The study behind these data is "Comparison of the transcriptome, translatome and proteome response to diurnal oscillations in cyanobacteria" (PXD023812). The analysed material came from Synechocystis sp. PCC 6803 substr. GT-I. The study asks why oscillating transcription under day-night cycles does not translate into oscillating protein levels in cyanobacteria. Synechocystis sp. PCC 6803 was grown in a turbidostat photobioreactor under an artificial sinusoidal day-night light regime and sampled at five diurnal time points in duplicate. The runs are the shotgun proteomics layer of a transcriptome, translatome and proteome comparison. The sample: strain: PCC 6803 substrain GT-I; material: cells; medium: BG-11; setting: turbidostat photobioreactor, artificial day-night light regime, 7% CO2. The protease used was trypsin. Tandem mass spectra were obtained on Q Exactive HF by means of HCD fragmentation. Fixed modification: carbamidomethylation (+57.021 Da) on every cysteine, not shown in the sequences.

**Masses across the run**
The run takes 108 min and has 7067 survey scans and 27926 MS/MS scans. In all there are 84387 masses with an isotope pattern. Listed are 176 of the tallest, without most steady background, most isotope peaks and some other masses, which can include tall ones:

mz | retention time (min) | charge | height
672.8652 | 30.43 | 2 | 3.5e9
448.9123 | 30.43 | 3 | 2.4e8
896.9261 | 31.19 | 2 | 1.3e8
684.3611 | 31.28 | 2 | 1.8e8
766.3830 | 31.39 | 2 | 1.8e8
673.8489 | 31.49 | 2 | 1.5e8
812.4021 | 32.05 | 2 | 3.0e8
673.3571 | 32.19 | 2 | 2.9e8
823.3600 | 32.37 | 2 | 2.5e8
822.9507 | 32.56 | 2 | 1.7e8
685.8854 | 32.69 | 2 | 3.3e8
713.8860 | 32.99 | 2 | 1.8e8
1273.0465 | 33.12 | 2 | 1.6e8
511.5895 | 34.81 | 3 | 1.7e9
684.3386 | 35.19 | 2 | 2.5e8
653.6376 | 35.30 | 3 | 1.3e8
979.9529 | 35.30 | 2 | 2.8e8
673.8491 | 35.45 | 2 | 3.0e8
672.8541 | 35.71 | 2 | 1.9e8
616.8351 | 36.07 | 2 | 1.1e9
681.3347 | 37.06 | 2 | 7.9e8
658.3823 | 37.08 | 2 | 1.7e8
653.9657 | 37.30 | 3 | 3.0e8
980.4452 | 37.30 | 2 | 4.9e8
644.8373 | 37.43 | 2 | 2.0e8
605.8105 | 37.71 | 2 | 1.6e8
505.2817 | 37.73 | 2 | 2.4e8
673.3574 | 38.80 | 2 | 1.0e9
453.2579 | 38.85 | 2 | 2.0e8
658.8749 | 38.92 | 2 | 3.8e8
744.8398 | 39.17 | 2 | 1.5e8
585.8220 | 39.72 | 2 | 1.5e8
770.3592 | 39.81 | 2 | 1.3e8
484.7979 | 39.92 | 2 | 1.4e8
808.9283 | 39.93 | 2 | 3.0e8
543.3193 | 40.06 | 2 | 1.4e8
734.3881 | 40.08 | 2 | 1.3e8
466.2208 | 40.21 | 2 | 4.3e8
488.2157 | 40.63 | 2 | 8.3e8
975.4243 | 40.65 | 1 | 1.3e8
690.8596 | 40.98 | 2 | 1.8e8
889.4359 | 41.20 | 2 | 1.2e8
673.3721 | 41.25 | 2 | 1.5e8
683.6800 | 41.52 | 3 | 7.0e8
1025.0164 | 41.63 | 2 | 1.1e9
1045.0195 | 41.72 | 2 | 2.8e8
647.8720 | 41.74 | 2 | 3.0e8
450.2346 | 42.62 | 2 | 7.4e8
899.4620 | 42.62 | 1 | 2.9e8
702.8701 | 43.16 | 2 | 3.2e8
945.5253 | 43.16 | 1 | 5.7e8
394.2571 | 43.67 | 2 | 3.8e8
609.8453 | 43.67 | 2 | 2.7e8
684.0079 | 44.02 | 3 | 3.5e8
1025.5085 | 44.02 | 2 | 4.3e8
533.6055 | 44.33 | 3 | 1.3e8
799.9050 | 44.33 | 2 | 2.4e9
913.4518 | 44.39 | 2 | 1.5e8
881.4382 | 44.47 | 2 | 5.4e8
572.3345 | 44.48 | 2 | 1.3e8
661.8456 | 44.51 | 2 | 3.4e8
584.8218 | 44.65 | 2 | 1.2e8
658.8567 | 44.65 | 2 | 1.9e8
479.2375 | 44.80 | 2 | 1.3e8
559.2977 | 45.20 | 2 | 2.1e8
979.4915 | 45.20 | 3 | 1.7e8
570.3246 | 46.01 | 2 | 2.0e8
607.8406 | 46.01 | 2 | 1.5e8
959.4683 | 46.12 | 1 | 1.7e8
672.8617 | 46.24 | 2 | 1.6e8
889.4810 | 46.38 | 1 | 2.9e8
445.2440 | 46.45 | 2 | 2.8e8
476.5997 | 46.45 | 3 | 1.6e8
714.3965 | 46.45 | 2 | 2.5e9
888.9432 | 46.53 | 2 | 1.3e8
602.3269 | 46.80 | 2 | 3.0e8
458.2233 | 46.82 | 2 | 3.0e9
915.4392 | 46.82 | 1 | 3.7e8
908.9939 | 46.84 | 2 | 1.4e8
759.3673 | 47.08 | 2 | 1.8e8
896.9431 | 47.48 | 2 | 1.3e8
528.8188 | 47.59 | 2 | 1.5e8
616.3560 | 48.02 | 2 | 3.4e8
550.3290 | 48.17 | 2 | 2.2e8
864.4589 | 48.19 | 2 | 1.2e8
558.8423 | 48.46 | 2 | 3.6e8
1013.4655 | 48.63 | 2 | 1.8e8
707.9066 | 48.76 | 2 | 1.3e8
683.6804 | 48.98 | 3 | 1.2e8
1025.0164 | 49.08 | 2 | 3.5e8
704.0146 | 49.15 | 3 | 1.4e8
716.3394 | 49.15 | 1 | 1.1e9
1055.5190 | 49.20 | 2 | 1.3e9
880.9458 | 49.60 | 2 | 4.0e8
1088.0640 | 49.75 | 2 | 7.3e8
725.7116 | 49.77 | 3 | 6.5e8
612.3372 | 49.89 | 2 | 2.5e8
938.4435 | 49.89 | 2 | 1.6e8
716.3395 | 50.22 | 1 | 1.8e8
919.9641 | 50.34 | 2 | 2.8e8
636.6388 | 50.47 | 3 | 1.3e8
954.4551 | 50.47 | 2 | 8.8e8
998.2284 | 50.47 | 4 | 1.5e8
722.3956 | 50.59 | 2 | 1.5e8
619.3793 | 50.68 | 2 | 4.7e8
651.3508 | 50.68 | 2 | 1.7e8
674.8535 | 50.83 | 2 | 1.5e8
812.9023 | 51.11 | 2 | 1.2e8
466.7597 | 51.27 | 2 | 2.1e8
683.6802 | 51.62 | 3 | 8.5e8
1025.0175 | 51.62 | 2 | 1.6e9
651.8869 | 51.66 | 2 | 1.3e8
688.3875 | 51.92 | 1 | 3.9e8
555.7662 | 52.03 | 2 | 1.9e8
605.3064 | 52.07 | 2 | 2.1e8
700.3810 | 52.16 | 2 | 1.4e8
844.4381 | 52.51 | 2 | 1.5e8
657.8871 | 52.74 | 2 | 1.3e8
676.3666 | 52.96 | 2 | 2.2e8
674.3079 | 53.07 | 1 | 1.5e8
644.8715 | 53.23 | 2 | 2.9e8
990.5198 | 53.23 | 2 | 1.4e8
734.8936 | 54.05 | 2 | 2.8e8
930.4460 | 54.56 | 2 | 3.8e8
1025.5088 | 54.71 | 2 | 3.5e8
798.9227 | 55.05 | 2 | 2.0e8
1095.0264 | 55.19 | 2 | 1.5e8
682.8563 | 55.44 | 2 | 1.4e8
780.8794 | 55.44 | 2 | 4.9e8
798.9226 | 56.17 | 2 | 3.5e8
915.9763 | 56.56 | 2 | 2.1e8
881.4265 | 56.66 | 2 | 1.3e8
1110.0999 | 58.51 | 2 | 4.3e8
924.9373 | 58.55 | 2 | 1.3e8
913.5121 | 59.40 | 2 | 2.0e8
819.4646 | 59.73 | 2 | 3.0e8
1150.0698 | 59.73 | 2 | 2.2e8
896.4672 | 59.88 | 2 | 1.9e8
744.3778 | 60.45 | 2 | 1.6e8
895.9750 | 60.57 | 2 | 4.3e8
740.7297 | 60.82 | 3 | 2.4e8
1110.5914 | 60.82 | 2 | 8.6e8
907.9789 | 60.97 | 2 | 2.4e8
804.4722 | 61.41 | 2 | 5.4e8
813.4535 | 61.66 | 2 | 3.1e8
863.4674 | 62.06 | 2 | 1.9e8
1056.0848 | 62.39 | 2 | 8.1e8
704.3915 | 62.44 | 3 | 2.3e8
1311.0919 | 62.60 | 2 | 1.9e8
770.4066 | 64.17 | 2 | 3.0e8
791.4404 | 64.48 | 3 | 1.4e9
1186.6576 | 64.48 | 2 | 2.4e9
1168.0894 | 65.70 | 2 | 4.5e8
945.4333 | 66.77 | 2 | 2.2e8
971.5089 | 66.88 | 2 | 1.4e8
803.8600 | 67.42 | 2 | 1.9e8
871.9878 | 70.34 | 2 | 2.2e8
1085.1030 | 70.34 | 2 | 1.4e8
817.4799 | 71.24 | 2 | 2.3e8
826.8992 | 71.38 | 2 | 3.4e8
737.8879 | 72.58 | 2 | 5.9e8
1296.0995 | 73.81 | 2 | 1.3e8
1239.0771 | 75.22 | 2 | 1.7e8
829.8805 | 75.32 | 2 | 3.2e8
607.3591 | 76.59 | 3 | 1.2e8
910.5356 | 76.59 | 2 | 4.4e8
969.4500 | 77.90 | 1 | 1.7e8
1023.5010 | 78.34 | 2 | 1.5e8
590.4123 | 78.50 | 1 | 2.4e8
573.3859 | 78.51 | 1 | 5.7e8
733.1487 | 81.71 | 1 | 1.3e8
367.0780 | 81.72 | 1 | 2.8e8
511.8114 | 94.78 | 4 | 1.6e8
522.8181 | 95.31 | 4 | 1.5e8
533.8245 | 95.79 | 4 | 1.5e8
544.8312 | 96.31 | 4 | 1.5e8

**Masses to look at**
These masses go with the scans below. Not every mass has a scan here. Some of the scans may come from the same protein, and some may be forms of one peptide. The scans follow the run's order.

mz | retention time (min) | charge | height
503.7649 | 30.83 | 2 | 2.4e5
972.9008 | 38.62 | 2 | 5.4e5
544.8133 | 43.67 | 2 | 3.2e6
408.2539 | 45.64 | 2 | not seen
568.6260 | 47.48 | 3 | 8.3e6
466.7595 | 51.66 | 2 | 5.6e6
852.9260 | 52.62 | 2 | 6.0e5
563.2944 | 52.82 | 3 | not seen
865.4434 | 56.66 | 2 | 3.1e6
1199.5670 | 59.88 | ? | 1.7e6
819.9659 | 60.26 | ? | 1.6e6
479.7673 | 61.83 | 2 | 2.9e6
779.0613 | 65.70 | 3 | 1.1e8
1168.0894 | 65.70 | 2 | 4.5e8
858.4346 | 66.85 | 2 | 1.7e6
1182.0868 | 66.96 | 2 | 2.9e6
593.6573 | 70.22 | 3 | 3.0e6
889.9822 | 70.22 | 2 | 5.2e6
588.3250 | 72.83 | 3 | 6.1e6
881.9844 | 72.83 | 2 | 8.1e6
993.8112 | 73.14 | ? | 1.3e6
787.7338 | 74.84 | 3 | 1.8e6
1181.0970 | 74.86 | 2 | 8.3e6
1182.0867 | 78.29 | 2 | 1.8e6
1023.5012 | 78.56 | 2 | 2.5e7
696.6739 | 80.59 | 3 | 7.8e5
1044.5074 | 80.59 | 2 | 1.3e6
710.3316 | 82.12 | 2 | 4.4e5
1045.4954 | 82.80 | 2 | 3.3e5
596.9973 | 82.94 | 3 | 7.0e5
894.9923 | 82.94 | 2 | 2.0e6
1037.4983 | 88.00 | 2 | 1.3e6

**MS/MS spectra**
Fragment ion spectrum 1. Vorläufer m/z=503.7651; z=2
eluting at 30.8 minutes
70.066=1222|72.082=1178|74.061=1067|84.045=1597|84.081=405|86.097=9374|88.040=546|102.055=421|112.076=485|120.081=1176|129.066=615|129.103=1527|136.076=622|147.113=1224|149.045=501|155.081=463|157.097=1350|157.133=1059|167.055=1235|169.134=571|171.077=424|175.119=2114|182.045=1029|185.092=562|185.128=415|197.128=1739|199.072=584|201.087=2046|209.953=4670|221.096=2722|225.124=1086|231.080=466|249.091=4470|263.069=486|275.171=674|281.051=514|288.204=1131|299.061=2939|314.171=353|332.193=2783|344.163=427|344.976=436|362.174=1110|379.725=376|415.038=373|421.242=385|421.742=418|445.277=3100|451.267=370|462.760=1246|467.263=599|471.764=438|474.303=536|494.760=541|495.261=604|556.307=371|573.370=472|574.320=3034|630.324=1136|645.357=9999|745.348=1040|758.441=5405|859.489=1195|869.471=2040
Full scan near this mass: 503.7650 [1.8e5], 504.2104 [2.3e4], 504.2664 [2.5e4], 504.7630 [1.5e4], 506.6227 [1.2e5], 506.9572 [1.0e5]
Fragment assignments: 147.11 y1+ +K, 275.17 y3+ +GA, 332.19 y4+ +G, 445.28 y5+ +L, 574.32 y6+ +E, 645.36 y7+ +A, 758.44 y8+ +L, 379.73 y8++, 859.49 y9+ +T, 249.09 b2+ +M(ox)T, 362.17 b3+ +L, 129.10 y1-H2O+, 556.31 y6-H2O+, 421.24 y9-H2O++, 185.09 b2-CH4SO+, 231.08 b2-H2O+, 344.16 b3-H2O+, 221.10 a2+, 471.76 parent-CH4SO++, 494.76 parent-H2O++, 129.07 internal GA, 157.13 internal LA-CO, 185.13 internal LA, 201.09 internal AE, 314.17 internal LAE, 74.06 Imm-T, 84.05 Imm-E-H2O, 84.08 Imm-K-NH3, 86.10 Imm-L/I, 102.06 Imm-E, 421.74 y9-H2O++ 13C, 495.26 parent-H2O++ 13C
Potential peptides:
  M(ox)TLAELGGAK, probability 99%

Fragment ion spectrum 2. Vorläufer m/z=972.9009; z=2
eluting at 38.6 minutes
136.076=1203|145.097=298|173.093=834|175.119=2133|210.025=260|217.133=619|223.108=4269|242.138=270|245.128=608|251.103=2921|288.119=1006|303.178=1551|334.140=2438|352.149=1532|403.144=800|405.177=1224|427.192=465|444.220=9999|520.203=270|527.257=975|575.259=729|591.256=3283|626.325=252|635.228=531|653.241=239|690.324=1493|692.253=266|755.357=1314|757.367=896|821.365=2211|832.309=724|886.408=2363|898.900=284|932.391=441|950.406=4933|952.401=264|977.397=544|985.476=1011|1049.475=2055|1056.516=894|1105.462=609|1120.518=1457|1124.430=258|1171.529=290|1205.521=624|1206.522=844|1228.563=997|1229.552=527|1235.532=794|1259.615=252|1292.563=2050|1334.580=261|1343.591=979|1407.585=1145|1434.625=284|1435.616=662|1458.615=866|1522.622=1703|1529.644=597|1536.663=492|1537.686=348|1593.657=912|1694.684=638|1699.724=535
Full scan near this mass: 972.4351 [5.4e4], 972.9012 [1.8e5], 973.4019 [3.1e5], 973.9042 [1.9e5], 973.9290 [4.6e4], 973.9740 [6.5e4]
Fragment assignments: 175.12 y1+ +R, 444.22 y4+ +PGD, 591.26 y5+ +M(ox), 690.32 y6+ +V, 821.37 y7+ +M, 950.41 y8+ +E, 1049.48 y9+ +V, 1120.52 y10+ +A, 1235.53 y11+ +S(fo), 1292.56 y12+ +G, 1407.59 y13+ +D, 1522.62 y14+ +D, 1593.66 y15+ +A, 1694.68 y16+ +T, 251.10 b2+ +SY, 352.15 b3+ +T, 653.24 b6+ +ADD, 1124.43 b11+, 427.19 y4-NH3+, 527.26 y5-CH4SO+, 626.33 y6-CH4SO+, 757.37 y7-CH4SO+, 886.41 y8-CH4SO+, 932.39 y8-H2O+, 985.48 y9-CH4SO+, 1056.52 y10-CH4SO+, 1228.56 y12-CH4SO+, 1343.59 y13-CH4SO+, 1458.62 y14-CH4SO+, 1529.64 y15-CH4SO+, 334.14 b3-H2O+, 405.18 b4-H2O+, 520.20 b5-H2O+, 635.23 b6-H2O+, 692.25 b7-H2O+, 223.11 a2+, 145.10 internal TA-CO, 173.09 internal TA, 288.12 internal TAD, 403.14 internal TADD, 136.08 Imm-Y
Potential peptides:
  SYTADDGS(fo)AVEMVM(ox)PGDR, probability 90%

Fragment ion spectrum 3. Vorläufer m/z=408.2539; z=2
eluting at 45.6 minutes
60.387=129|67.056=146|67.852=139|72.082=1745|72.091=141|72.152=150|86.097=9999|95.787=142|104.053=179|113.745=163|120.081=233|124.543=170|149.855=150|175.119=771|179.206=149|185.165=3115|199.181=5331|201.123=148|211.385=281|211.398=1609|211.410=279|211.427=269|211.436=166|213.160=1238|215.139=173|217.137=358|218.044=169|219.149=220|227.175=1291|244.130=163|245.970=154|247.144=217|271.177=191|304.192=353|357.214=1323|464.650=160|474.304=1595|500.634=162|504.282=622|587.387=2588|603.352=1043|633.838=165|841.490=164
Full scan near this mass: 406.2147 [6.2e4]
Fragment assignments: 244.13 y2+ +N(-nh3)K, 357.21 y3+ +L, 504.28 y4+ +F, 603.35 y5+ +V, 213.16 b2+ +LV, 185.17 a2+, 219.15 internal VF-CO, 247.14 internal VF, 72.08 Imm-V, 86.10 Imm-L/I, 120.08 Imm-F
Potential peptides:
  LVVFLN(-nh3)K, probability 30%
  another sequence or form, probability 70%

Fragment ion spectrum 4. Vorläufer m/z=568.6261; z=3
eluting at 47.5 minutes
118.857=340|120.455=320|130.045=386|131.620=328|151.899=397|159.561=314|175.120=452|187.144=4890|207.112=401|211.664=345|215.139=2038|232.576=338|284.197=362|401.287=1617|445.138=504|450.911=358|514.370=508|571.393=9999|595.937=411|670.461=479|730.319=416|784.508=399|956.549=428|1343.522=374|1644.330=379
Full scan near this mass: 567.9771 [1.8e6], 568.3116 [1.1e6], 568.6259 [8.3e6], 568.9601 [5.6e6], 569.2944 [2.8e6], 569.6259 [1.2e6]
Fragment assignments: 175.12 y1+ +R, 401.29 y3+ +LL, 514.37 y4+ +L, 571.39 y5+ +G, 670.46 y6+ +V, 784.51 y7+ +N, 956.55 y9+ +GD, 215.14 b2+ +TL, 187.14 a2+, 284.20 internal GLL
Potential peptides:
  TLEEGM(ox)AGDNVGLLLR, probability 99%

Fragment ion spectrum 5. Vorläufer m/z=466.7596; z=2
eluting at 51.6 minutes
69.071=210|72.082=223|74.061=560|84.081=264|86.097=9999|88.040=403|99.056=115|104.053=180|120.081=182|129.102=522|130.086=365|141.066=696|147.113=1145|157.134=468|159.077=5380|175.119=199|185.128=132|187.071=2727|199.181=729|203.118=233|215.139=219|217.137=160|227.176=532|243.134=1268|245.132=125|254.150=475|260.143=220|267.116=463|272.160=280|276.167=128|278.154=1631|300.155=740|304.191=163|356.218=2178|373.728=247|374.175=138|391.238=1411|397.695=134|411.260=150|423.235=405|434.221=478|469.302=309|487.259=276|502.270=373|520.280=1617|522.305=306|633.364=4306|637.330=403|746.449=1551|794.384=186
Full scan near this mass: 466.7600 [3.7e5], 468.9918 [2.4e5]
Fragment assignments: 147.11 y1+ +K, 278.15 y2+ +M, 391.24 y3+ +L, 520.28 y4+ +E, 633.36 y5+ +L, 746.45 y6+ +I, 373.73 y6++, 187.07 b2+ +DA, 300.16 b3+ +I, 129.10 y1-H2O+, 130.09 y1-NH3+, 260.14 y2-H2O+, 502.27 y4-H2O+, 88.04 a1+, 159.08 a2+, 272.16 a3+, 157.13 internal AI-CO, 185.13 internal AI, 199.18 internal IL-CO, 215.14 internal LE-CO, 217.14 internal LM-CO, 227.18 internal IL, 243.13 internal LE, 245.13 internal LM, 356.22 internal ILE, 374.18 internal ELM, 469.30 internal ILEL, 487.26 internal LELM, 84.08 Imm-K-NH3, 86.10 Imm-L/I, 104.05 Imm-M
Potential peptides:
  DAILELMK, probability 99%

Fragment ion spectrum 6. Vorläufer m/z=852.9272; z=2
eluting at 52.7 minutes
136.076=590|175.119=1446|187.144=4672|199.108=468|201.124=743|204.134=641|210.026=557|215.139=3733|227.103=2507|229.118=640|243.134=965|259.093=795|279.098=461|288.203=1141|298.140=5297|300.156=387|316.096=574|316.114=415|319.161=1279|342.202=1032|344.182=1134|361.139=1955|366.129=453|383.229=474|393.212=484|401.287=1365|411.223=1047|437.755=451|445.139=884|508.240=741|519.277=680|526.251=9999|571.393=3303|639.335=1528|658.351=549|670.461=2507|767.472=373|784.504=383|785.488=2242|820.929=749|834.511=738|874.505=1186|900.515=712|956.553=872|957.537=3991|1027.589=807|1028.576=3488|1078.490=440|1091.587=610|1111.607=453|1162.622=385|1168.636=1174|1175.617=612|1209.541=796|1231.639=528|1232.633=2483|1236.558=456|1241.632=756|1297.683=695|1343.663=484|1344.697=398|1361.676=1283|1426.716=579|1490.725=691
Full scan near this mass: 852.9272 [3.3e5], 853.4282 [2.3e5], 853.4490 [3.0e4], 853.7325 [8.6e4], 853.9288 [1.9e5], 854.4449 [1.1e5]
Compared with scan 4, the neutral mass is about 0.98 Da heavier. Shared peaks include that scan's b2+, y1+, y3+, y5+ and y6+. Shifted by that mass: scan 4's y7+ to 785.49, y9+ to 957.54.
Fragment assignments: 175.12 y1+ +R, 288.20 y2+ +L, 401.29 y3+ +L, 571.39 y5+ +GL, 670.46 y6+ +V, 785.49 y7+ +N(deam), 900.52 y8+ +D, 957.54 y9+ +G, 1028.58 y10+ +A, 1175.62 y11+ +M(ox), 1232.63 y12+ +G, 1361.68 y13+ +E, 1490.73 y14+ +E, 215.14 b2+ +TL, 344.18 b3+ +E, 1111.61 y11-CH4SO+, 1168.64 y12-CH4SO+, 1297.68 y13-CH4SO+, 1343.66 y13-H2O+, 1426.72 y14-CH4SO+, 187.14 a2+, 820.93 parent-CH4SO++, 243.13 internal LE, 259.09 internal EE, 316.11 internal EEG
Potential peptides:
  TLEEGM(ox)AGDN(deam)VGLLLR, probability 99%

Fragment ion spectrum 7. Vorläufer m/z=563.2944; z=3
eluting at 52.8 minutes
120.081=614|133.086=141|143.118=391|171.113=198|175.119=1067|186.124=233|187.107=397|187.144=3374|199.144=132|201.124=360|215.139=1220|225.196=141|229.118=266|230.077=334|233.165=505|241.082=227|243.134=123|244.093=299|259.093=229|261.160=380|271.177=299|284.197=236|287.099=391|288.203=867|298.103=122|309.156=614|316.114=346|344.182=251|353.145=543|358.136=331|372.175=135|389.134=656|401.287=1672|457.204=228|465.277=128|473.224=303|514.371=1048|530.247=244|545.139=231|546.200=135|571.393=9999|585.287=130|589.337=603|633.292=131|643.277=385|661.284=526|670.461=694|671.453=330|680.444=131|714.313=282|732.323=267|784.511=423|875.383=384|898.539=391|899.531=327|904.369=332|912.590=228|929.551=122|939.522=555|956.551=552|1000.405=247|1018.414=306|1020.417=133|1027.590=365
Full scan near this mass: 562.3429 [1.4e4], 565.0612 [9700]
Against scan 4, the neutral mass is about 16.00 Da lighter. The peaks in common include that scan's b2+, y1+, y3+, y4+, y5+, y6+, y7+ and y9+.
Fragment assignments: 175.12 y1+ +R, 288.20 y2+ +L, 401.29 y3+ +L, 514.37 y4+ +L, 571.39 y5+ +G, 670.46 y6+ +V, 784.51 y7+ +N, 899.53 y8+ +D, 956.55 y9+ +G, 1027.59 y10+ +A, 215.14 b2+ +TL, 344.18 b3+ +E, 473.22 b4+ +E, 530.25 b5+ +G, 661.28 b6+ +M, 732.32 b7+ +A, 904.37 b9+ +GD, 1018.41 b10+ +N, 271.18 y2-NH3+, 939.52 y9-NH3+, 643.28 b6-H2O+, 714.31 b7-H2O+, 1000.41 b10-H2O+, 187.14 a2+, 633.29 a6+, 143.12 internal GL-CO, 171.11 internal GL, 230.08 internal DN, 241.08 internal EE-H2O, 243.13 internal LE, 244.09 internal AGD, 259.09 internal EE, 284.20 internal GLL, 287.10 internal GDN, 298.10 internal EEG-H2O, 316.11 internal EEG, 358.14 internal AGDN, 372.18 internal LEE
Potential peptides:
  TLEEGMAGDNVGLLLR, probability 99%

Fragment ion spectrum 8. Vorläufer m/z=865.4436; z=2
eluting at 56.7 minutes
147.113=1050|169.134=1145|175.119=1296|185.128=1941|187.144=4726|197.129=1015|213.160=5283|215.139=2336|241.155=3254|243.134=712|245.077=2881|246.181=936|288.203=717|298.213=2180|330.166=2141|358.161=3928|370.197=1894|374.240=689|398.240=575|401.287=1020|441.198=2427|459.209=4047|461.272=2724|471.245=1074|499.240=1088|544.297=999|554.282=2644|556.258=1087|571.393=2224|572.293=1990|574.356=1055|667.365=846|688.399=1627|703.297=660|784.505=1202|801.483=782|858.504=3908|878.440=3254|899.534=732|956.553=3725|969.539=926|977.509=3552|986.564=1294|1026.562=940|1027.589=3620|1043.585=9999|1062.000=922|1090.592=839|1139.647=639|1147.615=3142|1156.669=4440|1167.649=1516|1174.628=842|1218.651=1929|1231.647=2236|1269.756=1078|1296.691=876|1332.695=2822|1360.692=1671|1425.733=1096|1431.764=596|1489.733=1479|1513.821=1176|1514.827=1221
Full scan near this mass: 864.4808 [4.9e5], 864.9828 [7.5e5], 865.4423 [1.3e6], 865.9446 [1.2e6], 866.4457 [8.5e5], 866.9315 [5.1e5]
Compared with scan 4, this peptide measures about 26.02 Da heavier. The peaks in common include scan 4's y1+, y3+, y5+, y7+ and y9+. Moved by the same mass: that scan's b2+ to 241.16.
Fragment assignments: 175.12 y1+ +R, 288.20 y2+ +L, 401.29 y3+ +L, 571.39 y5+ +GL, 784.51 y7+ +NV, 899.53 y8+ +D, 956.55 y9+ +G, 1027.59 y10+ +A, 1174.63 y11+ +M(ox), 1231.65 y12+ +G, 1360.69 y13+ +E, 1489.73 y14+ +E, 241.16 b2+ +(+26)-TL, 370.20 b3+ +E, 499.24 b4+ +E, 556.26 b5+ +G, 703.30 b6+ +M(ox), 1167.65 y12-CH4SO+, 1296.69 y13-CH4SO+, 1425.73 y14-CH4SO+, 213.16 a2+, 471.25 a4+
Potential peptides:
  (+26)-TLEEGM(ox)AGDNVGLLLR, probability 80%
  another sequence or form, probability 20%

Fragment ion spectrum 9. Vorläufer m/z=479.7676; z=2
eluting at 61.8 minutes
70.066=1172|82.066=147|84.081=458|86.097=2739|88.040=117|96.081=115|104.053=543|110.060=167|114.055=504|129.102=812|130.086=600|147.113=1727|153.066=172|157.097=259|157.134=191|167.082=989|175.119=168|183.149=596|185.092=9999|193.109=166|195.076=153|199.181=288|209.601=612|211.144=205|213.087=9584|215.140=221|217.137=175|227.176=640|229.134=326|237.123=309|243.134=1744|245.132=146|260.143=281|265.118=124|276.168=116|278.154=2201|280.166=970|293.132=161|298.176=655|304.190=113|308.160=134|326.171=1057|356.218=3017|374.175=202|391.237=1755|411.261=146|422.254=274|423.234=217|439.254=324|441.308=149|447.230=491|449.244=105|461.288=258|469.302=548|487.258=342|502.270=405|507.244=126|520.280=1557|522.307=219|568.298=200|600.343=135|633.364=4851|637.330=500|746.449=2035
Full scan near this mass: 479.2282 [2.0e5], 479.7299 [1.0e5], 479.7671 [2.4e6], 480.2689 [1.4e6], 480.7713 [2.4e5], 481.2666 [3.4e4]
Relative to scan 5, the neutral mass is about 26.02 Da heavier. The peaks in common include that scan's y1+, y2+, y3+, y4+, y5+ and y6+. Moved by the same mass: scan 5's b2+ to 213.09, b3+ to 326.17.
Fragment assignments: 147.11 y1+ +K, 278.15 y2+ +M, 391.24 y3+ +L, 520.28 y4+ +E, 633.36 y5+ +L, 746.45 y6+ +I, 213.09 b2+ +(+26)-DA, 326.17 b3+ +I, 439.25 b4+ +L, 568.30 b5+ +E, 129.10 y1-H2O+, 130.09 y1-NH3+, 260.14 y2-H2O+, 502.27 y4-H2O+, 195.08 b2-H2O+, 308.16 b3-H2O+, 114.06 a1+, 185.09 a2+, 298.18 a3+, 411.26 a4+, 199.18 internal IL-CO, 215.14 internal LE-CO, 217.14 internal LM-CO, 227.18 internal IL, 243.13 internal LE, 245.13 internal LM, 356.22 internal ILE, 374.18 internal ELM, 469.30 internal ILEL, 487.26 internal LELM, 84.08 Imm-K-NH3, 86.10 Imm-L/I, 88.04 Imm-D, 104.05 Imm-M
Potential peptides:
  (+26)-DAILELMK, probability 75%
  another sequence or form, probability 25%

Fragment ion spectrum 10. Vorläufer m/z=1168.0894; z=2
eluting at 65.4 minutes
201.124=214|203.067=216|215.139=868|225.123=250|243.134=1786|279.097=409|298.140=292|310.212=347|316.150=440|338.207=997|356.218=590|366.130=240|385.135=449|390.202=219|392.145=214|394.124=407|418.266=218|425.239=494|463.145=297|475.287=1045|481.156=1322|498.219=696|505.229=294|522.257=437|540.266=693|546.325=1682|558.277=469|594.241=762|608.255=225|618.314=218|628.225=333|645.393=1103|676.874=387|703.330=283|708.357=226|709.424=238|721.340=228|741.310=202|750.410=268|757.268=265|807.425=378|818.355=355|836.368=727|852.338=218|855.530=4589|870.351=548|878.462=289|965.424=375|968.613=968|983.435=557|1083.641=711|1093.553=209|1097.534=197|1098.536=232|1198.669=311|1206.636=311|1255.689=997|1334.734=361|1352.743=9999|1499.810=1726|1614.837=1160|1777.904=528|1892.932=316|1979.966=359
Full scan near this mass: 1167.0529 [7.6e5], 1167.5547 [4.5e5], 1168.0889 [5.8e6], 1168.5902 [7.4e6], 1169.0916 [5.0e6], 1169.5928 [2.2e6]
Fragment assignments: 418.27 y4+, 475.29 y5+ +G, 546.33 y6+ +A, 645.39 y7+ +V, 855.53 y9+ +PI, 968.61 y10+ +I, 1083.64 y11+ +D, 1198.67 y12+ +D, 1255.69 y13+ +G, 1352.74 y14+ +P, 676.87 y14++, 1499.81 y15+ +F, 750.41 y15++, 1614.84 y16+ +D, 1777.90 y17+ +Y, 1892.93 y18+ +D, 1979.97 y19+ +S, 243.13 b2+ +EL, 356.22 b3+ +L, 558.28 b5+ +SD, 721.34 b6+ +Y, 836.37 b7+ +D, 983.44 b8+ +F, 1334.73 y14-H2O+, 225.12 b2-H2O+, 338.21 b3-H2O+, 425.24 b4-H2O+, 540.27 b5-H2O+, 703.33 b6-H2O+, 818.36 b7-H2O+, 965.42 b8-H2O+, 215.14 a2+, 201.12 internal LS, 203.07 internal SD, 279.10 internal DY, 298.14 internal LSD-H2O, 310.21 internal PIV, 316.15 internal LSD, 366.13 internal SDY, 385.14 internal PGDD, 394.12 internal DYD, 481.16 internal SDYD, 498.22 internal PGDDI
Potential peptides:
  ELLSDYDFPGDDIPIVAGSALK, probability 99%

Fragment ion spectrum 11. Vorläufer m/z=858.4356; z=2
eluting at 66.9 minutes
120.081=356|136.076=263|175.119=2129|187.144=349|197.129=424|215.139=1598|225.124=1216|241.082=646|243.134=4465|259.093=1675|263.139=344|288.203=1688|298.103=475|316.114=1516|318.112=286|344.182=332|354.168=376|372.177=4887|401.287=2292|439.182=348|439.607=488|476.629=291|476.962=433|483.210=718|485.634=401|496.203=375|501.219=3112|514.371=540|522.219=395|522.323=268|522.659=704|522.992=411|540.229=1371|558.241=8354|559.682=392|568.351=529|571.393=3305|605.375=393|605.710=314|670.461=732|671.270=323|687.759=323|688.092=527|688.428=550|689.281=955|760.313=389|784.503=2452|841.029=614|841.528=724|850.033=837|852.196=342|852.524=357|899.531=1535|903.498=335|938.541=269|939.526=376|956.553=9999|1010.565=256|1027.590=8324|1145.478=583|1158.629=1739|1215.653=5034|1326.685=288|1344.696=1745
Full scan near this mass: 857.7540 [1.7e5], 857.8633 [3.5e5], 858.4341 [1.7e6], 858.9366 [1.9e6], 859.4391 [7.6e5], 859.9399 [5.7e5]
Compared with scan 7, the neutral mass is about 28.00 Da heavier. The peaks in common include that scan's y3+, y4+, y5+, y6+, y7+, y8+, y9+ and y10+. Shifted by that mass: scan 7's b2+ to 243.13, b3+ to 372.18, b4+ to 501.22, b5+ to 558.24, b6+ to 689.28.
Fragment assignments: 175.12 y1+ +R, 288.20 y2+ +L, 401.29 y3+ +L, 514.37 y4+ +L, 571.39 y5+ +G, 670.46 y6+ +V, 784.50 y7+ +N, 899.53 y8+ +D, 956.55 y9+ +G, 1027.59 y10+ +A, 1158.63 y11+ +M, 1215.65 y12+ +G, 1344.70 y13+ +E, 243.13 b2+ +(fo)-TL, 372.18 b3+ +E, 501.22 b4+ +E, 558.24 b5+ +G, 689.28 b6+ +M, 760.31 b7+ +A, 1145.48 b11+, 938.54 y9-H2O+, 939.53 y9-NH3+, 1010.57 y10-NH3+, 1326.69 y13-H2O+, 225.12 b2-H2O+, 354.17 b3-H2O+, 483.21 b4-H2O+, 540.23 b5-H2O+, 671.27 b6-H2O+, 215.14 a2+, 344.18 a3+, 241.08 internal EE-H2O, 259.09 internal EE, 298.10 internal EEG-H2O, 316.11 internal EEG, 318.11 internal EGM
Potential peptides:
  (fo)-TLEEGMAGDNVGLLLR, probability 75%
  T(fo)LEEGMAGDNVGLLLR, probability 15%

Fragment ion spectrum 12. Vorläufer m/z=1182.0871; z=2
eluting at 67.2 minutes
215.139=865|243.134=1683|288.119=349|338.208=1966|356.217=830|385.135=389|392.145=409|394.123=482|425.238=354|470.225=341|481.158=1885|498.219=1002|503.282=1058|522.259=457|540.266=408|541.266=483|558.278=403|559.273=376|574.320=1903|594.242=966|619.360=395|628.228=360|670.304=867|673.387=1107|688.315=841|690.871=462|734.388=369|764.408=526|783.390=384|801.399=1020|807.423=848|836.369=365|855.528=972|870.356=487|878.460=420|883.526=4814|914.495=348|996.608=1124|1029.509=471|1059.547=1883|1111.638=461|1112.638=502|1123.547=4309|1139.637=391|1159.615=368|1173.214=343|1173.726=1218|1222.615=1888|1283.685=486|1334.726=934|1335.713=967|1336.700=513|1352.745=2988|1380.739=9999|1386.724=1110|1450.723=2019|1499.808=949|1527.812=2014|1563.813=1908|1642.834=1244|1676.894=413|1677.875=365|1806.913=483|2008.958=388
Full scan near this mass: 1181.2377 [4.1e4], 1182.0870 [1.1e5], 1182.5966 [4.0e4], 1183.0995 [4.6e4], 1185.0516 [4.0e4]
Relative to scan 10, this peptide measures about 28.00 Da heavier. The peaks in common include scan 10's b2+, b3+, b5+ and b7+. Shifted by that mass: that scan's y5+ to 503.28, y6+ to 574.32, y7+ to 673.39, y9+ to 883.53, y10+ to 996.61.
Fragment assignments: 503.28 y5+, 574.32 y6+ +A, 673.39 y7+ +V, 883.53 y9+ +PI, 996.61 y10+ +I, 1111.64 y11+ +D, 1283.69 y13+ +GD, 1380.74 y14+ +P, 690.87 y14++, 1527.81 y15+ +F, 764.41 y15++, 1642.83 y16+ +D, 243.13 b2+ +EL, 356.22 b3+ +L, 558.28 b5+ +SD, 836.37 b7+ +YD, 338.21 b3-H2O+, 425.24 b4-H2O+, 540.27 b5-H2O+, 215.14 a2+, 385.14 internal PGDD, 394.12 internal DYD, 481.16 internal SDYD, 498.22 internal PGDDI, 1112.64 y11+ 13C
Potential peptides:
  ELLSDYDFPGDDIPIVAGS(fo)ALK, probability 85%
  another sequence or form, probability 15%

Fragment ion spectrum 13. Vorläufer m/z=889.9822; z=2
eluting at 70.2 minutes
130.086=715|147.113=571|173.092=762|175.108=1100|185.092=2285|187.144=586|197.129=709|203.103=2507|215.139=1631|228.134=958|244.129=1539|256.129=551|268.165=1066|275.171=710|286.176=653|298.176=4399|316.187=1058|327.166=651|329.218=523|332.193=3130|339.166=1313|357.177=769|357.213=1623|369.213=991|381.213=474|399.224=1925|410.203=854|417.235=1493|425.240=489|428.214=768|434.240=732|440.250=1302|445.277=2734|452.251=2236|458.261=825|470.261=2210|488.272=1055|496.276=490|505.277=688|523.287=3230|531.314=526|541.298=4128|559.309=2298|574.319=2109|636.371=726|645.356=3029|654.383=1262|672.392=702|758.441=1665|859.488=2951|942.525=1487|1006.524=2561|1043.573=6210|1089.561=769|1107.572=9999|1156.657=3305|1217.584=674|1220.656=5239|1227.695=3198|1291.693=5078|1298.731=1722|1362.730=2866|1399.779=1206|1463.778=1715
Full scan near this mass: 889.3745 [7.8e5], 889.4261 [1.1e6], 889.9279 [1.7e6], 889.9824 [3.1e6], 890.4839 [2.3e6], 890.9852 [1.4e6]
Compared with scan 1, the neutral mass is about 772.43 Da heavier. The peaks in common include that scan's y1+, y3+, y4+, y5+, y6+, y7+, y8+ and y9+.
Fragment assignments: 147.11 y1+ +K, 275.17 y3+ +GA, 332.19 y4+ +G, 445.28 y5+ +L, 574.32 y6+ +E, 645.36 y7+ +A, 758.44 y8+ +L, 859.49 y9+ +T, 1006.52 y10+ +M(ox), 1107.57 y11+ +T, 1220.66 y12+ +I, 1291.69 y13+ +A, 1362.73 y14+ +A, 1463.78 y15+ +T, 203.10 b2+ +TT, 316.19 b3+ +L, 417.24 b4+ +T, 488.27 b5+ +A, 559.31 b6+ +A, 672.39 b7+ +I, 130.09 y1-NH3+, 942.53 y10-CH4SO+, 1043.57 y11-CH4SO+, 1089.56 y11-H2O+, 1156.66 y12-CH4SO+, 1227.70 y13-CH4SO+, 1298.73 y14-CH4SO+, 1399.78 y15-CH4SO+, 185.09 b2-H2O+, 298.18 b3-H2O+, 399.22 b4-H2O+, 470.26 b5-H2O+, 541.30 b6-H2O+, 654.38 b7-H2O+, 175.11 a2+, 531.31 a6+, 173.09 internal TA, 187.14 internal TL-CO, 197.13 internal TL-H2O, 215.14 internal TL, 228.13 internal LGG, 244.13 internal TAA, 268.17 internal LTA-H2O, 286.18 internal LTA, 357.18 internal ELGG, 357.21 internal LTAA
Potential peptides:
  TTLTAAITM(ox)TLAELGGAK, probability 99%

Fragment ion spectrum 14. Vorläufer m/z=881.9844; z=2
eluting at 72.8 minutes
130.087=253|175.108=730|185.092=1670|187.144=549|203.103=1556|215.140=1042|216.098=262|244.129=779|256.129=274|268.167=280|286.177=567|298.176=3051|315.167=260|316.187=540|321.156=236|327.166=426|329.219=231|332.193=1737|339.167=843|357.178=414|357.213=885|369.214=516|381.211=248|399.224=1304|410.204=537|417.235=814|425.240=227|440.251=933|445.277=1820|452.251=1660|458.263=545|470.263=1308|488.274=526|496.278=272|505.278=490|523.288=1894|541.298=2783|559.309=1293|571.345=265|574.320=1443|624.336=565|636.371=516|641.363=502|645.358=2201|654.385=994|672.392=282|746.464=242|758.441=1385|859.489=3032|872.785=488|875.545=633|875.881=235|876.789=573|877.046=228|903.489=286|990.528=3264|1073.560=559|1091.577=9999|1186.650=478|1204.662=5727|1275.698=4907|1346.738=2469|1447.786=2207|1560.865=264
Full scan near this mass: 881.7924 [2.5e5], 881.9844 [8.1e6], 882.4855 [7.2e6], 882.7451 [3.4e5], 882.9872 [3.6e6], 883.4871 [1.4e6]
Compared with scan 13, the neutral mass is about 16.00 Da lighter. The peaks in common include that scan's b6+, b7+, y4+, y5+, y6+, y7+, y8+ and y9+. Moved by the same mass: that scan's y10+ to 990.53, y11+ to 1091.58, y12+ to 1204.66, y13+ to 1275.70, y14+ to 1346.74.
Fragment assignments: 332.19 y4+, 445.28 y5+ +L, 574.32 y6+ +E, 645.36 y7+ +A, 758.44 y8+ +L, 859.49 y9+ +T, 990.53 y10+ +M, 1091.58 y11+ +T, 1204.66 y12+ +I, 1275.70 y13+ +A, 1346.74 y14+ +A, 1447.79 y15+ +T, 1560.87 y16+ +L, 203.10 b2+ +TT, 316.19 b3+ +L, 417.24 b4+ +T, 488.27 b5+ +A, 559.31 b6+ +A, 672.39 b7+ +I, 130.09 y1-NH3+, 315.17 y4-NH3+, 1073.56 y11-H2O+, 1186.65 y12-H2O+, 185.09 b2-H2O+, 298.18 b3-H2O+, 399.22 b4-H2O+, 470.26 b5-H2O+, 541.30 b6-H2O+, 654.39 b7-H2O+, 175.11 a2+, 187.14 internal TL-CO, 215.14 internal TL, 244.13 internal TAA, 268.17 internal LTA-H2O, 286.18 internal LTA, 357.18 internal ELGG, 357.21 internal LTAA
Potential peptides:
  TTLTAAITMTLAELGGAK, probability 99%

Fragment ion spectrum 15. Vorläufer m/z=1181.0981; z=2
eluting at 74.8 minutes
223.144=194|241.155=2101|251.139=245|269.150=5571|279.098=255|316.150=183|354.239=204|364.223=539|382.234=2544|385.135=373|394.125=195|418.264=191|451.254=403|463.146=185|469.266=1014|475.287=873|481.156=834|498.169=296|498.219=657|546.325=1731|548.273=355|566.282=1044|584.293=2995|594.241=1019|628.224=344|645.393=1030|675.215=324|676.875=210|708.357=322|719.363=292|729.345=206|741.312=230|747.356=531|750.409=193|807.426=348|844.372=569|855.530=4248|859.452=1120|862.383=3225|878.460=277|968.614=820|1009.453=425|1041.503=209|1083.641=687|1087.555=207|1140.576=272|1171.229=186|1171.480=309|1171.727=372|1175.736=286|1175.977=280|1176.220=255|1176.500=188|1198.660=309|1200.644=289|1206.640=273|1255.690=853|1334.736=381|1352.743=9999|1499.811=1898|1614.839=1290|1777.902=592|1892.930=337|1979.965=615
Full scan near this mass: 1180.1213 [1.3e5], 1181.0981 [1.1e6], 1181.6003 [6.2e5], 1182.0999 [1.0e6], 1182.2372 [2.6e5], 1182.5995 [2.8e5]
Against scan 10, the neutral mass is about 26.02 Da heavier. Recurring here: scan 10's y14+, y14++, y15+, y15++, y16+, y17+, y18+ and y19+. Moved by the same mass: that scan's b2+ to 269.15, b3+ to 382.23, b5+ to 584.29, b6+ to 747.36, b7+ to 862.38.
Fragment assignments: 418.26 y4+, 475.29 y5+ +G, 546.33 y6+ +A, 645.39 y7+ +V, 855.53 y9+ +PI, 968.61 y10+ +I, 1083.64 y11+ +D, 1198.66 y12+ +D, 1255.69 y13+ +G, 1352.74 y14+ +P, 676.88 y14++, 1499.81 y15+ +F, 750.41 y15++, 1614.84 y16+ +D, 1777.90 y17+ +Y, 1892.93 y18+ +D, 1979.97 y19+ +S, 269.15 b2+ +(+26)-EL, 382.23 b3+ +L, 469.27 b4+ +S, 584.29 b5+ +D, 747.36 b6+ +Y, 862.38 b7+ +D, 1009.45 b8+ +F, 1334.74 y14-H2O+, 251.14 b2-H2O+, 364.22 b3-H2O+, 451.25 b4-H2O+, 566.28 b5-H2O+, 729.35 b6-H2O+, 844.37 b7-H2O+, 241.16 a2+, 354.24 a3+, 719.36 a6+, 279.10 internal DY, 316.15 internal LSD, 385.14 internal PGDD, 394.13 internal DYD, 481.16 internal SDYD, 498.22 internal PGDDI
Potential peptides:
  (+26)-ELLSDYDFPGDDIPIVAGSALK, probability 85%
  another sequence or form, probability 15%

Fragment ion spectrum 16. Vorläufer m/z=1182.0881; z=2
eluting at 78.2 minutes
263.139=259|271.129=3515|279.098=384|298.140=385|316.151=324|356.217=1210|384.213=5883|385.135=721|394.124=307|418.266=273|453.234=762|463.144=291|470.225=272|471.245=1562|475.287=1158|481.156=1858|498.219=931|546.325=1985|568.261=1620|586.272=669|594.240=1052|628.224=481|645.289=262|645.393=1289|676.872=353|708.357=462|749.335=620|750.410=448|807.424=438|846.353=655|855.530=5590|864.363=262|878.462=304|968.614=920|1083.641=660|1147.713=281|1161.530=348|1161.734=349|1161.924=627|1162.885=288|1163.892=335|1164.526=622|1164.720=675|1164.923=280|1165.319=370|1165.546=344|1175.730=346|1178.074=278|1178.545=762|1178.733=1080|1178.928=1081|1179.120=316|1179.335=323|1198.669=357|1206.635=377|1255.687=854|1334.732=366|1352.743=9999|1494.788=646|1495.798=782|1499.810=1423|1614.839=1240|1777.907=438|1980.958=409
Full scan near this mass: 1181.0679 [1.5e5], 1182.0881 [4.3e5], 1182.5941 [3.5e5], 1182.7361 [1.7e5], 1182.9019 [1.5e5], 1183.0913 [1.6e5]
Relative to scan 10, the neutral mass is about 28.00 Da heavier. Shared peaks include that scan's y12+, y13+, y14+, y14++, y15+, y15++, y16+ and y17+. Moved by the same mass: scan 10's b2+ to 271.13, b3+ to 384.21, b5+ to 586.27, b6+ to 749.34, b7+ to 864.36.
Fragment assignments: 418.27 y4+, 475.29 y5+ +G, 546.33 y6+ +A, 645.39 y7+ +V, 855.53 y9+ +PI, 968.61 y10+ +I, 1083.64 y11+ +D, 1198.67 y12+ +D, 1255.69 y13+ +G, 1352.74 y14+ +P, 676.87 y14++, 1499.81 y15+ +F, 750.41 y15++, 1614.84 y16+ +D, 1777.91 y17+ +Y, 271.13 b2+ +(fo)-EL, 384.21 b3+ +L, 471.25 b4+ +S, 586.27 b5+ +D, 749.34 b6+ +Y, 864.36 b7+ +D, 1334.73 y14-H2O+, 453.23 b4-H2O+, 568.26 b5-H2O+, 846.35 b7-H2O+, 356.22 a3+, 279.10 internal DY, 298.14 internal LSD-H2O, 316.15 internal LSD, 385.14 internal PGDD, 394.12 internal DYD, 481.16 internal SDYD, 498.22 internal PGDDI
Potential peptides:
  (fo)-ELLSDYDFPGDDIPIVAGSALK, probability 90%

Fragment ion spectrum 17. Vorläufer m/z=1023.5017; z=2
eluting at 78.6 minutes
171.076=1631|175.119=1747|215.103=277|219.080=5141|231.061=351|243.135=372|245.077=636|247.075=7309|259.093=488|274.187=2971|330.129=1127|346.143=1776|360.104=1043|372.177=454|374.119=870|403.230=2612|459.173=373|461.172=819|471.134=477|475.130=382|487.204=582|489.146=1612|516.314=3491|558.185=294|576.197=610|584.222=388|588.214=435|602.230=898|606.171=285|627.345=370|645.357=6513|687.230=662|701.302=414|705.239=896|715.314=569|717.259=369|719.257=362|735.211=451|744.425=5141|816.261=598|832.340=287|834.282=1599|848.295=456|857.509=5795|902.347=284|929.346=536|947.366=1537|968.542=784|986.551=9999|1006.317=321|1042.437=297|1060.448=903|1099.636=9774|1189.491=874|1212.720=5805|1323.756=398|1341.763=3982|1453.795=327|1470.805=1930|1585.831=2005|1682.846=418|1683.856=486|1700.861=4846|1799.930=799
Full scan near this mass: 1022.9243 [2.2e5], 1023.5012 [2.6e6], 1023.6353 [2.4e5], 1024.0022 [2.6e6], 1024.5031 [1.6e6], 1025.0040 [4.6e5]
Fragment assignments: 175.12 y1+ +R, 274.19 y2+ +V, 403.23 y3+ +E, 516.31 y4+ +L, 645.36 y5+ +E, 744.43 y6+ +V, 857.51 y7+ +L, 986.55 y8+ +E, 1099.64 y9+ +L, 1212.72 y10+ +L, 1341.76 y11+ +E, 1470.81 y12+ +E, 1585.83 y13+ +D, 1700.86 y14+ +D, 1799.93 y15+ +V, 247.08 b2+ +DM, 346.14 b3+ +V, 461.17 b4+ +D, 576.20 b5+ +D, 705.24 b6+ +E, 834.28 b7+ +E, 947.37 b8+ +L, 1060.45 b9+ +L, 1189.49 b10+ +E, 627.35 y5-H2O+, 968.54 y8-H2O+, 1323.76 y11-H2O+, 1682.85 y14-H2O+, 558.19 b5-H2O+, 687.23 b6-H2O+, 1042.44 b9-H2O+, 219.08 a2+, 215.10 internal VD, 231.06 internal DD, 243.14 internal EL, 245.08 internal DE, 259.09 internal EE, 330.13 internal VDD, 360.10 internal DDE, 372.18 internal EEL, 374.12 internal DEE, 459.17 internal VDDE, 487.20 internal DEEL, 489.15 internal DDEE, 1683.86 y14-H2O+ 13C
Potential peptides:
  DMVDDEELLELVELEVR, probability 99%

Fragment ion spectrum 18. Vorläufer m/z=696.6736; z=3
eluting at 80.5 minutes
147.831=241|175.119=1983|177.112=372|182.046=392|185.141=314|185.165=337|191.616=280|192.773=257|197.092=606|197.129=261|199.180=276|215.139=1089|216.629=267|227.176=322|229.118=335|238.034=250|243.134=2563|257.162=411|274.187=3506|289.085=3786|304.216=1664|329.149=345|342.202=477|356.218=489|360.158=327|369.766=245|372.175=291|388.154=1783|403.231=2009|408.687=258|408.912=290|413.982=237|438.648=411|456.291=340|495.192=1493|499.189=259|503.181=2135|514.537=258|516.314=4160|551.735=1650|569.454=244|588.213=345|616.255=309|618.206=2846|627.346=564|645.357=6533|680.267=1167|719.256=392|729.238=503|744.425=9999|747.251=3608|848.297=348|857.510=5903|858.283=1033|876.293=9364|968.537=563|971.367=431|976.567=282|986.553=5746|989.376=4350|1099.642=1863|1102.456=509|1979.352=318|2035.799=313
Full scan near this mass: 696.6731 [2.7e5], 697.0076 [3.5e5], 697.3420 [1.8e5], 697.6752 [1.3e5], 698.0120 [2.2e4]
Against scan 17, the neutral mass is about 42.01 Da heavier. Shared peaks include scan 17's y2+, y3+, y4+, y5+, y6+, y7+, y8+ and y9+. Moved by the same mass: that scan's b2+ to 289.09, b3+ to 388.15, b4+ to 503.18, b5+ to 618.21, b6+ to 747.25.
Fragment assignments: 175.12 y1+ +R, 274.19 y2+ +V, 403.23 y3+ +E, 516.31 y4+ +L, 645.36 y5+ +E, 744.43 y6+ +V, 857.51 y7+ +L, 986.55 y8+ +E, 1099.64 y9+ +L, 289.09 b2+ +(+26)-DM(ox), 388.15 b3+ +V, 503.18 b4+ +D, 618.21 b5+ +D, 747.25 b6+ +E, 876.29 b7+ +E, 989.38 b8+ +L, 1102.46 b9+ +L, 257.16 y2-NH3+, 627.35 y5-H2O+, 968.54 y8-H2O+, 729.24 b6-H2O+, 858.28 b7-H2O+, 971.37 b8-H2O+, 360.16 a3+, 719.26 a6+, 848.30 a7+, 199.18 internal LL-CO, 215.14 internal EL-CO, 227.18 internal LL, 229.12 internal VE, 243.13 internal EL, 342.20 internal ELV, 356.22 internal ELL, 372.18 internal EEL
Potential peptides:
  (+26)-DM(ox)VDDEELLELVELEVR, probability 90%

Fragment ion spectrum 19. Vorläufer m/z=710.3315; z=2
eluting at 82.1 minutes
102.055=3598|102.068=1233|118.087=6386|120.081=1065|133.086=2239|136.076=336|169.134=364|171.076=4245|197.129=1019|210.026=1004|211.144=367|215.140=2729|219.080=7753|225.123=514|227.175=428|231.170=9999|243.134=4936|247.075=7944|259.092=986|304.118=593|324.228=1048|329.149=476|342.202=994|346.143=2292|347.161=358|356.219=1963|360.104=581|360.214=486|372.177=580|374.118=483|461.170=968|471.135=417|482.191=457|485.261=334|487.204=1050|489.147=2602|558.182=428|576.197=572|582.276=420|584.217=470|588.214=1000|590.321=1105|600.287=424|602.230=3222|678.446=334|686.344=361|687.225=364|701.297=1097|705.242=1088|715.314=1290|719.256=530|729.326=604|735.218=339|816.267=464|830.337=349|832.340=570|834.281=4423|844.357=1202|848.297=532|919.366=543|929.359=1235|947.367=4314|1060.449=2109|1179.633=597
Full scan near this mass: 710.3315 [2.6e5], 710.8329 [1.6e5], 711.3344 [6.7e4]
Against scan 17, this peptide measures about 626.34 Da lighter. The peaks in common include scan 17's b2+, b3+, b4+, b5+, b6+, b7+, b8+ and b9+. Moved by the same mass: that scan's y6+ to 118.09 (y1+ here), y7+ to 231.17 (y2+ here), y8+ to 360.21 (y3+ here).
Fragment assignments: 118.09 y1+ +V, 231.17 y2+ +L, 360.21 y3+ +E, 247.08 b2+ +DM, 346.14 b3+ +V, 461.17 b4+ +D, 576.20 b5+ +D, 705.24 b6+ +E, 834.28 b7+ +E, 947.37 b8+ +L, 1060.45 b9+ +L, 342.20 y3-H2O+, 558.18 b5-H2O+, 687.23 b6-H2O+, 816.27 b7-H2O+, 929.36 b8-H2O+, 219.08 a2+, 919.37 a8+, 215.14 internal EL-CO, 225.12 internal EL-H2O, 227.18 internal LL, 243.13 internal EL, 259.09 internal EE, 356.22 internal ELL, 360.10 internal DDE, 372.18 internal EEL, 374.12 internal DEE, 485.26 internal EELL, 487.20 internal DEEL, 489.15 internal DDEE, 102.06 Imm-E
Potential peptides:
  DMVDDEELLELV, probability 99%

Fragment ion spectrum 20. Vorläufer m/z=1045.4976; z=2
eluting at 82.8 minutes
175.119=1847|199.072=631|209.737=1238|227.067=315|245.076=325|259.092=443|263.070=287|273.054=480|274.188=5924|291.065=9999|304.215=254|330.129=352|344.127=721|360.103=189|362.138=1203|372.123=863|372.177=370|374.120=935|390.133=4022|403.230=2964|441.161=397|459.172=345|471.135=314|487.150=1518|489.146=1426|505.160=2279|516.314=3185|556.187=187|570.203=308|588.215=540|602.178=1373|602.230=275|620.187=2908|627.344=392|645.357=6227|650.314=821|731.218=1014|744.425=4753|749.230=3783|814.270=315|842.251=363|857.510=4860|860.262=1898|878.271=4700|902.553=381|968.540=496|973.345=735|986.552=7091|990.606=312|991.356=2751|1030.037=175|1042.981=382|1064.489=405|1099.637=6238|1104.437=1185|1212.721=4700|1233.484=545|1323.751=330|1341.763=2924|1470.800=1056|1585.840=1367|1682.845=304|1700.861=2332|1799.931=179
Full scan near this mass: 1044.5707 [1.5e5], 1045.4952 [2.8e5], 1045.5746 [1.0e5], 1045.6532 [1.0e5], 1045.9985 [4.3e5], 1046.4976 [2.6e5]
Relative to scan 18, this peptide measures about 1.98 Da heavier. The peaks in common include scan 18's y2+, y3+, y4+, y5+, y6+, y7+, y8+ and y9+. Moved by the same mass: that scan's b2+ to 291.07, b3+ to 390.13, b4+ to 505.16, b5+ to 620.19, b6+ to 749.23.
Fragment assignments: 175.12 y1+ +R, 274.19 y2+ +V, 403.23 y3+ +E, 516.31 y4+ +L, 645.36 y5+ +E, 744.43 y6+ +V, 857.51 y7+ +L, 986.55 y8+ +E, 1099.64 y9+ +L, 1212.72 y10+ +L, 1341.76 y11+ +E, 1470.80 y12+ +E, 1585.84 y13+ +D, 1700.86 y14+ +D, 1799.93 y15+ +V, 291.07 b2+ +(fo)-DM(ox), 390.13 b3+ +V, 505.16 b4+ +D, 620.19 b5+ +D, 749.23 b6+ +E, 878.27 b7+ +E, 991.36 b8+ +L, 1104.44 b9+ +L, 1233.48 b10+ +E, 627.34 y5-H2O+, 968.54 y8-H2O+, 1323.75 y11-H2O+, 1682.85 y14-H2O+, 227.07 b2-CH4SO+, 273.05 b2-H2O+, 372.12 b3-H2O+, 441.16 b4-CH4SO+, 487.15 b4-H2O+, 556.19 b5-CH4SO+, 602.18 b5-H2O+, 731.22 b6-H2O+, 814.27 b7-CH4SO+, 860.26 b7-H2O+, 973.35 b8-H2O+, 263.07 a2+, 362.14 a3+, 245.08 internal DE, 259.09 internal EE, 330.13 internal VDD, 360.10 internal DDE, 372.18 internal EEL, 374.12 internal DEE, 459.17 internal VDDE, 489.15 internal DDEE
Potential peptides:
  (fo)-DM(ox)VDDEELLELVELEVR, probability 85%
  another sequence or form, probability 15%

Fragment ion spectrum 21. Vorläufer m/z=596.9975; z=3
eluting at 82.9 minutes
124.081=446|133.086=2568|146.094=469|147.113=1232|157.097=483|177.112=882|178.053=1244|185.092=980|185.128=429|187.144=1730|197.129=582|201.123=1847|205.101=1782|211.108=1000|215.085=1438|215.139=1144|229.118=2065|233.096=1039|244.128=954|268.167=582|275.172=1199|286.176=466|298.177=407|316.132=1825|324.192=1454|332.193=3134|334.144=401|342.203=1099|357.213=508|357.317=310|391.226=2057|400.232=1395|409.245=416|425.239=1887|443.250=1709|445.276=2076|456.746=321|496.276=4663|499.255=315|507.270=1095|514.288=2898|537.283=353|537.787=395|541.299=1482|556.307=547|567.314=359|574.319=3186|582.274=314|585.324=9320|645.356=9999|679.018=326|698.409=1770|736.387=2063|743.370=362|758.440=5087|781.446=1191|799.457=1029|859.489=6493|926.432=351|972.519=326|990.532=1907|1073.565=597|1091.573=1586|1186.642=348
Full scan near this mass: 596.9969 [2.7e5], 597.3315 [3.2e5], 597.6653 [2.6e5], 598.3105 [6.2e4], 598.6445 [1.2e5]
Relative to scan 14, this peptide measures about 26.02 Da heavier. The peaks in common include scan 14's y4+, y5+, y6+, y7+, y8+, y9+, y10+ and y11+. Moved by the same mass: that scan's b2+ to 229.12, b3+ to 342.20, b4+ to 443.25, b5+ to 514.29, b6+ to 585.32.
Fragment assignments: 147.11 y1+ +K, 275.17 y3+ +GA, 332.19 y4+ +G, 445.28 y5+ +L, 574.32 y6+ +E, 645.36 y7+ +A, 758.44 y8+ +L, 859.49 y9+ +T, 990.53 y10+ +M, 1091.57 y11+ +T, 229.12 b2+ +(+26)-TT, 342.20 b3+ +L, 443.25 b4+ +T, 514.29 b5+ +A, 585.32 b6+ +A, 698.41 b7+ +I, 799.46 b8+ +T, 556.31 y6-H2O+, 972.52 y10-H2O+, 1073.57 y11-H2O+, 537.28 y11-H2O++, 1186.64 y12-H2O+, 211.11 b2-H2O+, 324.19 b3-H2O+, 425.24 b4-H2O+, 496.28 b5-H2O+, 567.31 b6-H2O+, 781.45 b8-H2O+, 201.12 a2+, 185.13 internal AI, 187.14 internal TL-CO, 197.13 internal TL-H2O, 205.10 internal TM-CO, 215.09 internal TM-H2O, 215.14 internal TL, 233.10 internal TM, 244.13 internal TAA, 268.17 internal LTA-H2O, 286.18 internal LTA, 316.13 internal TMT-H2O, 334.14 internal TMT, 357.21 internal LTAA, 537.79 y11-H2O++ 13C
Potential peptides:
  (+26)-TTLTAAITMTLAELGGAK, probability 90%

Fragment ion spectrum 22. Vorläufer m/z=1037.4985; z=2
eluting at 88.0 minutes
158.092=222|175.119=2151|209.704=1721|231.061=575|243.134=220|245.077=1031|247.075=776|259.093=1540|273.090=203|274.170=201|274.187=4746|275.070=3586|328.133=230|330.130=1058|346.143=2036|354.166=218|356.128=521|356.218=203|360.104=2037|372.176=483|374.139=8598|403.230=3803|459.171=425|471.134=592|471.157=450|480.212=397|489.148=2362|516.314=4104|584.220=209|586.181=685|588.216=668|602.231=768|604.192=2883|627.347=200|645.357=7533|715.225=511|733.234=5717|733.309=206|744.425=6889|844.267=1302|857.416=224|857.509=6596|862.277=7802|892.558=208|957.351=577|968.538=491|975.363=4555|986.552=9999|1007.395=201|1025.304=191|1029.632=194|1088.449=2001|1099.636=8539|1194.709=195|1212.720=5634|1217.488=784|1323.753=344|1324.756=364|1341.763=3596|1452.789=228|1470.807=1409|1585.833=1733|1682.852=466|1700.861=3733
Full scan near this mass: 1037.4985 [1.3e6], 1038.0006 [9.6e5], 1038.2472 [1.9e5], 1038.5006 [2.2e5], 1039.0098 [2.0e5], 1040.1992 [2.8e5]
Compared with scan 20, this peptide measures about 16.00 Da lighter. The peaks in common include scan 20's y7+, y8+, y9+, y10+, y11+, y12+, y13+ and y14+. Moved by the same mass: scan 20's b2+ to 275.07, b3+ to 374.14, b5+ to 604.19, b6+ to 733.23, b7+ to 862.28.
Fragment assignments: 175.12 y1+ +R, 274.19 y2+ +V, 403.23 y3+ +E, 516.31 y4+ +L, 645.36 y5+ +E, 744.43 y6+ +V, 857.51 y7+ +L, 986.55 y8+ +E, 1099.64 y9+ +L, 1212.72 y10+ +L, 1341.76 y11+ +E, 1470.81 y12+ +E, 1585.83 y13+ +D, 1700.86 y14+ +D, 275.07 b2+ +(fo)-DM, 374.14 b3+ +V, 604.19 b5+ +DD, 733.23 b6+ +E, 862.28 b7+ +E, 975.36 b8+ +L, 1088.45 b9+ +L, 1217.49 b10+ +E, 158.09 y1-NH3+, 627.35 y5-H2O+, 968.54 y8-H2O+, 1194.71 y10-H2O+, 1323.75 y11-H2O+, 1452.79 y12-H2O+, 1682.85 y14-H2O+, 356.13 b3-H2O+, 471.16 b4-H2O+, 586.18 b5-H2O+, 715.23 b6-H2O+, 844.27 b7-H2O+, 957.35 b8-H2O+, 247.08 a2+, 346.14 a3+, 231.06 internal DD, 243.13 internal EL, 245.08 internal DE, 259.09 internal EE, 330.13 internal VDD, 354.17 internal EEL-H2O, 356.22 internal ELL, 360.10 internal DDE, 372.18 internal EEL, 459.17 internal VDDE, 489.15 internal DDEE, 1324.76 y11-H2O+ 13C
Potential peptides:
  (fo)-DMVDDEELLELVELEVR, probability 80%
  another sequence or form, probability 20%

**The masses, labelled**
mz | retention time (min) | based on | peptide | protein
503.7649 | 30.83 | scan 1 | M(ox)TLAELGGAK | tuf
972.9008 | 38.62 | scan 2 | SYTADDGS(fo)AVEMVM(ox)PGDR | tuf
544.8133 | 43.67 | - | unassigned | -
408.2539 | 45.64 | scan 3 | LVVFLN(-nh3)K (only a guess) | tuf, if the peptide is right
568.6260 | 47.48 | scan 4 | TLEEGM(ox)AGDNVGLLLR | tuf
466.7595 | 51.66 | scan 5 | DAILELMK | tuf
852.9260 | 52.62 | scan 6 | TLEEGM(ox)AGDN(deam)VGLLLR | tuf
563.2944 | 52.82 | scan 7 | TLEEGMAGDNVGLLLR | tuf
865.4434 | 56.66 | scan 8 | (+26)-TLEEGM(ox)AGDNVGLLLR (uncertain) | tuf, if the peptide is right
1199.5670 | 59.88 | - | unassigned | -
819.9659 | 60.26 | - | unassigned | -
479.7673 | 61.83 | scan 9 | (+26)-DAILELMK (uncertain) | tuf, if the peptide is right
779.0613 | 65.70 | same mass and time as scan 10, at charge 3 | ELLSDYDFPGDDIPIVAGSALK | tuf
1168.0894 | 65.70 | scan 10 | ELLSDYDFPGDDIPIVAGSALK | tuf
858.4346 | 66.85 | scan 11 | (fo)-TLEEGMAGDNVGLLLR (site uncertain) | tuf
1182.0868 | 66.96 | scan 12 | ELLSDYDFPGDDIPIVAGS(fo)ALK | tuf
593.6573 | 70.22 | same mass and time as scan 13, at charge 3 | TTLTAAITM(ox)TLAELGGAK | tuf
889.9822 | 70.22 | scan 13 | TTLTAAITM(ox)TLAELGGAK | tuf
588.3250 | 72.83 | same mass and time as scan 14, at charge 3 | TTLTAAITMTLAELGGAK | tuf
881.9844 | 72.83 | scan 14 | TTLTAAITMTLAELGGAK | tuf
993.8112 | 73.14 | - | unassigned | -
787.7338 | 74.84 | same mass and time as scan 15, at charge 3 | (+26)-ELLSDYDFPGDDIPIVAGSALK | tuf
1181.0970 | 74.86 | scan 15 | (+26)-ELLSDYDFPGDDIPIVAGSALK | tuf
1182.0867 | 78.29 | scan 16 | (fo)-ELLSDYDFPGDDIPIVAGSALK | tuf
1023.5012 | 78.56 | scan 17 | DMVDDEELLELVELEVR | tuf
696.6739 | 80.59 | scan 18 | (+26)-DM(ox)VDDEELLELVELEVR | tuf
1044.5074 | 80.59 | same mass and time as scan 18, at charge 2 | (+26)-DM(ox)VDDEELLELVELEVR | tuf
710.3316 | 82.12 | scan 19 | DMVDDEELLELV | tuf
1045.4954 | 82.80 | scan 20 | (fo)-DM(ox)VDDEELLELVELEVR | tuf
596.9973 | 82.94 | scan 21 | (+26)-TTLTAAITMTLAELGGAK | tuf
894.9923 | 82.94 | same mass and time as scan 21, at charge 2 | (+26)-TTLTAAITMTLAELGGAK | tuf
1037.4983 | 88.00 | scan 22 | (fo)-DMVDDEELLELVELEVR (uncertain) | tuf, if the peptide is right

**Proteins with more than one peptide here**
- Scans 1, 2, 4, 5, 6, 7, 10, 11, 12, 13, 14, 15, 16, 17, 18, 19, 20 and 21: 8 peptides of Elongation factor Tu (tuf, P74227). These scans cover residues 26-43, 139-177, 187-194, 265-280 and 344-361 of its 399 residues. Scans 3, 8, 9 and 22 may belong here too.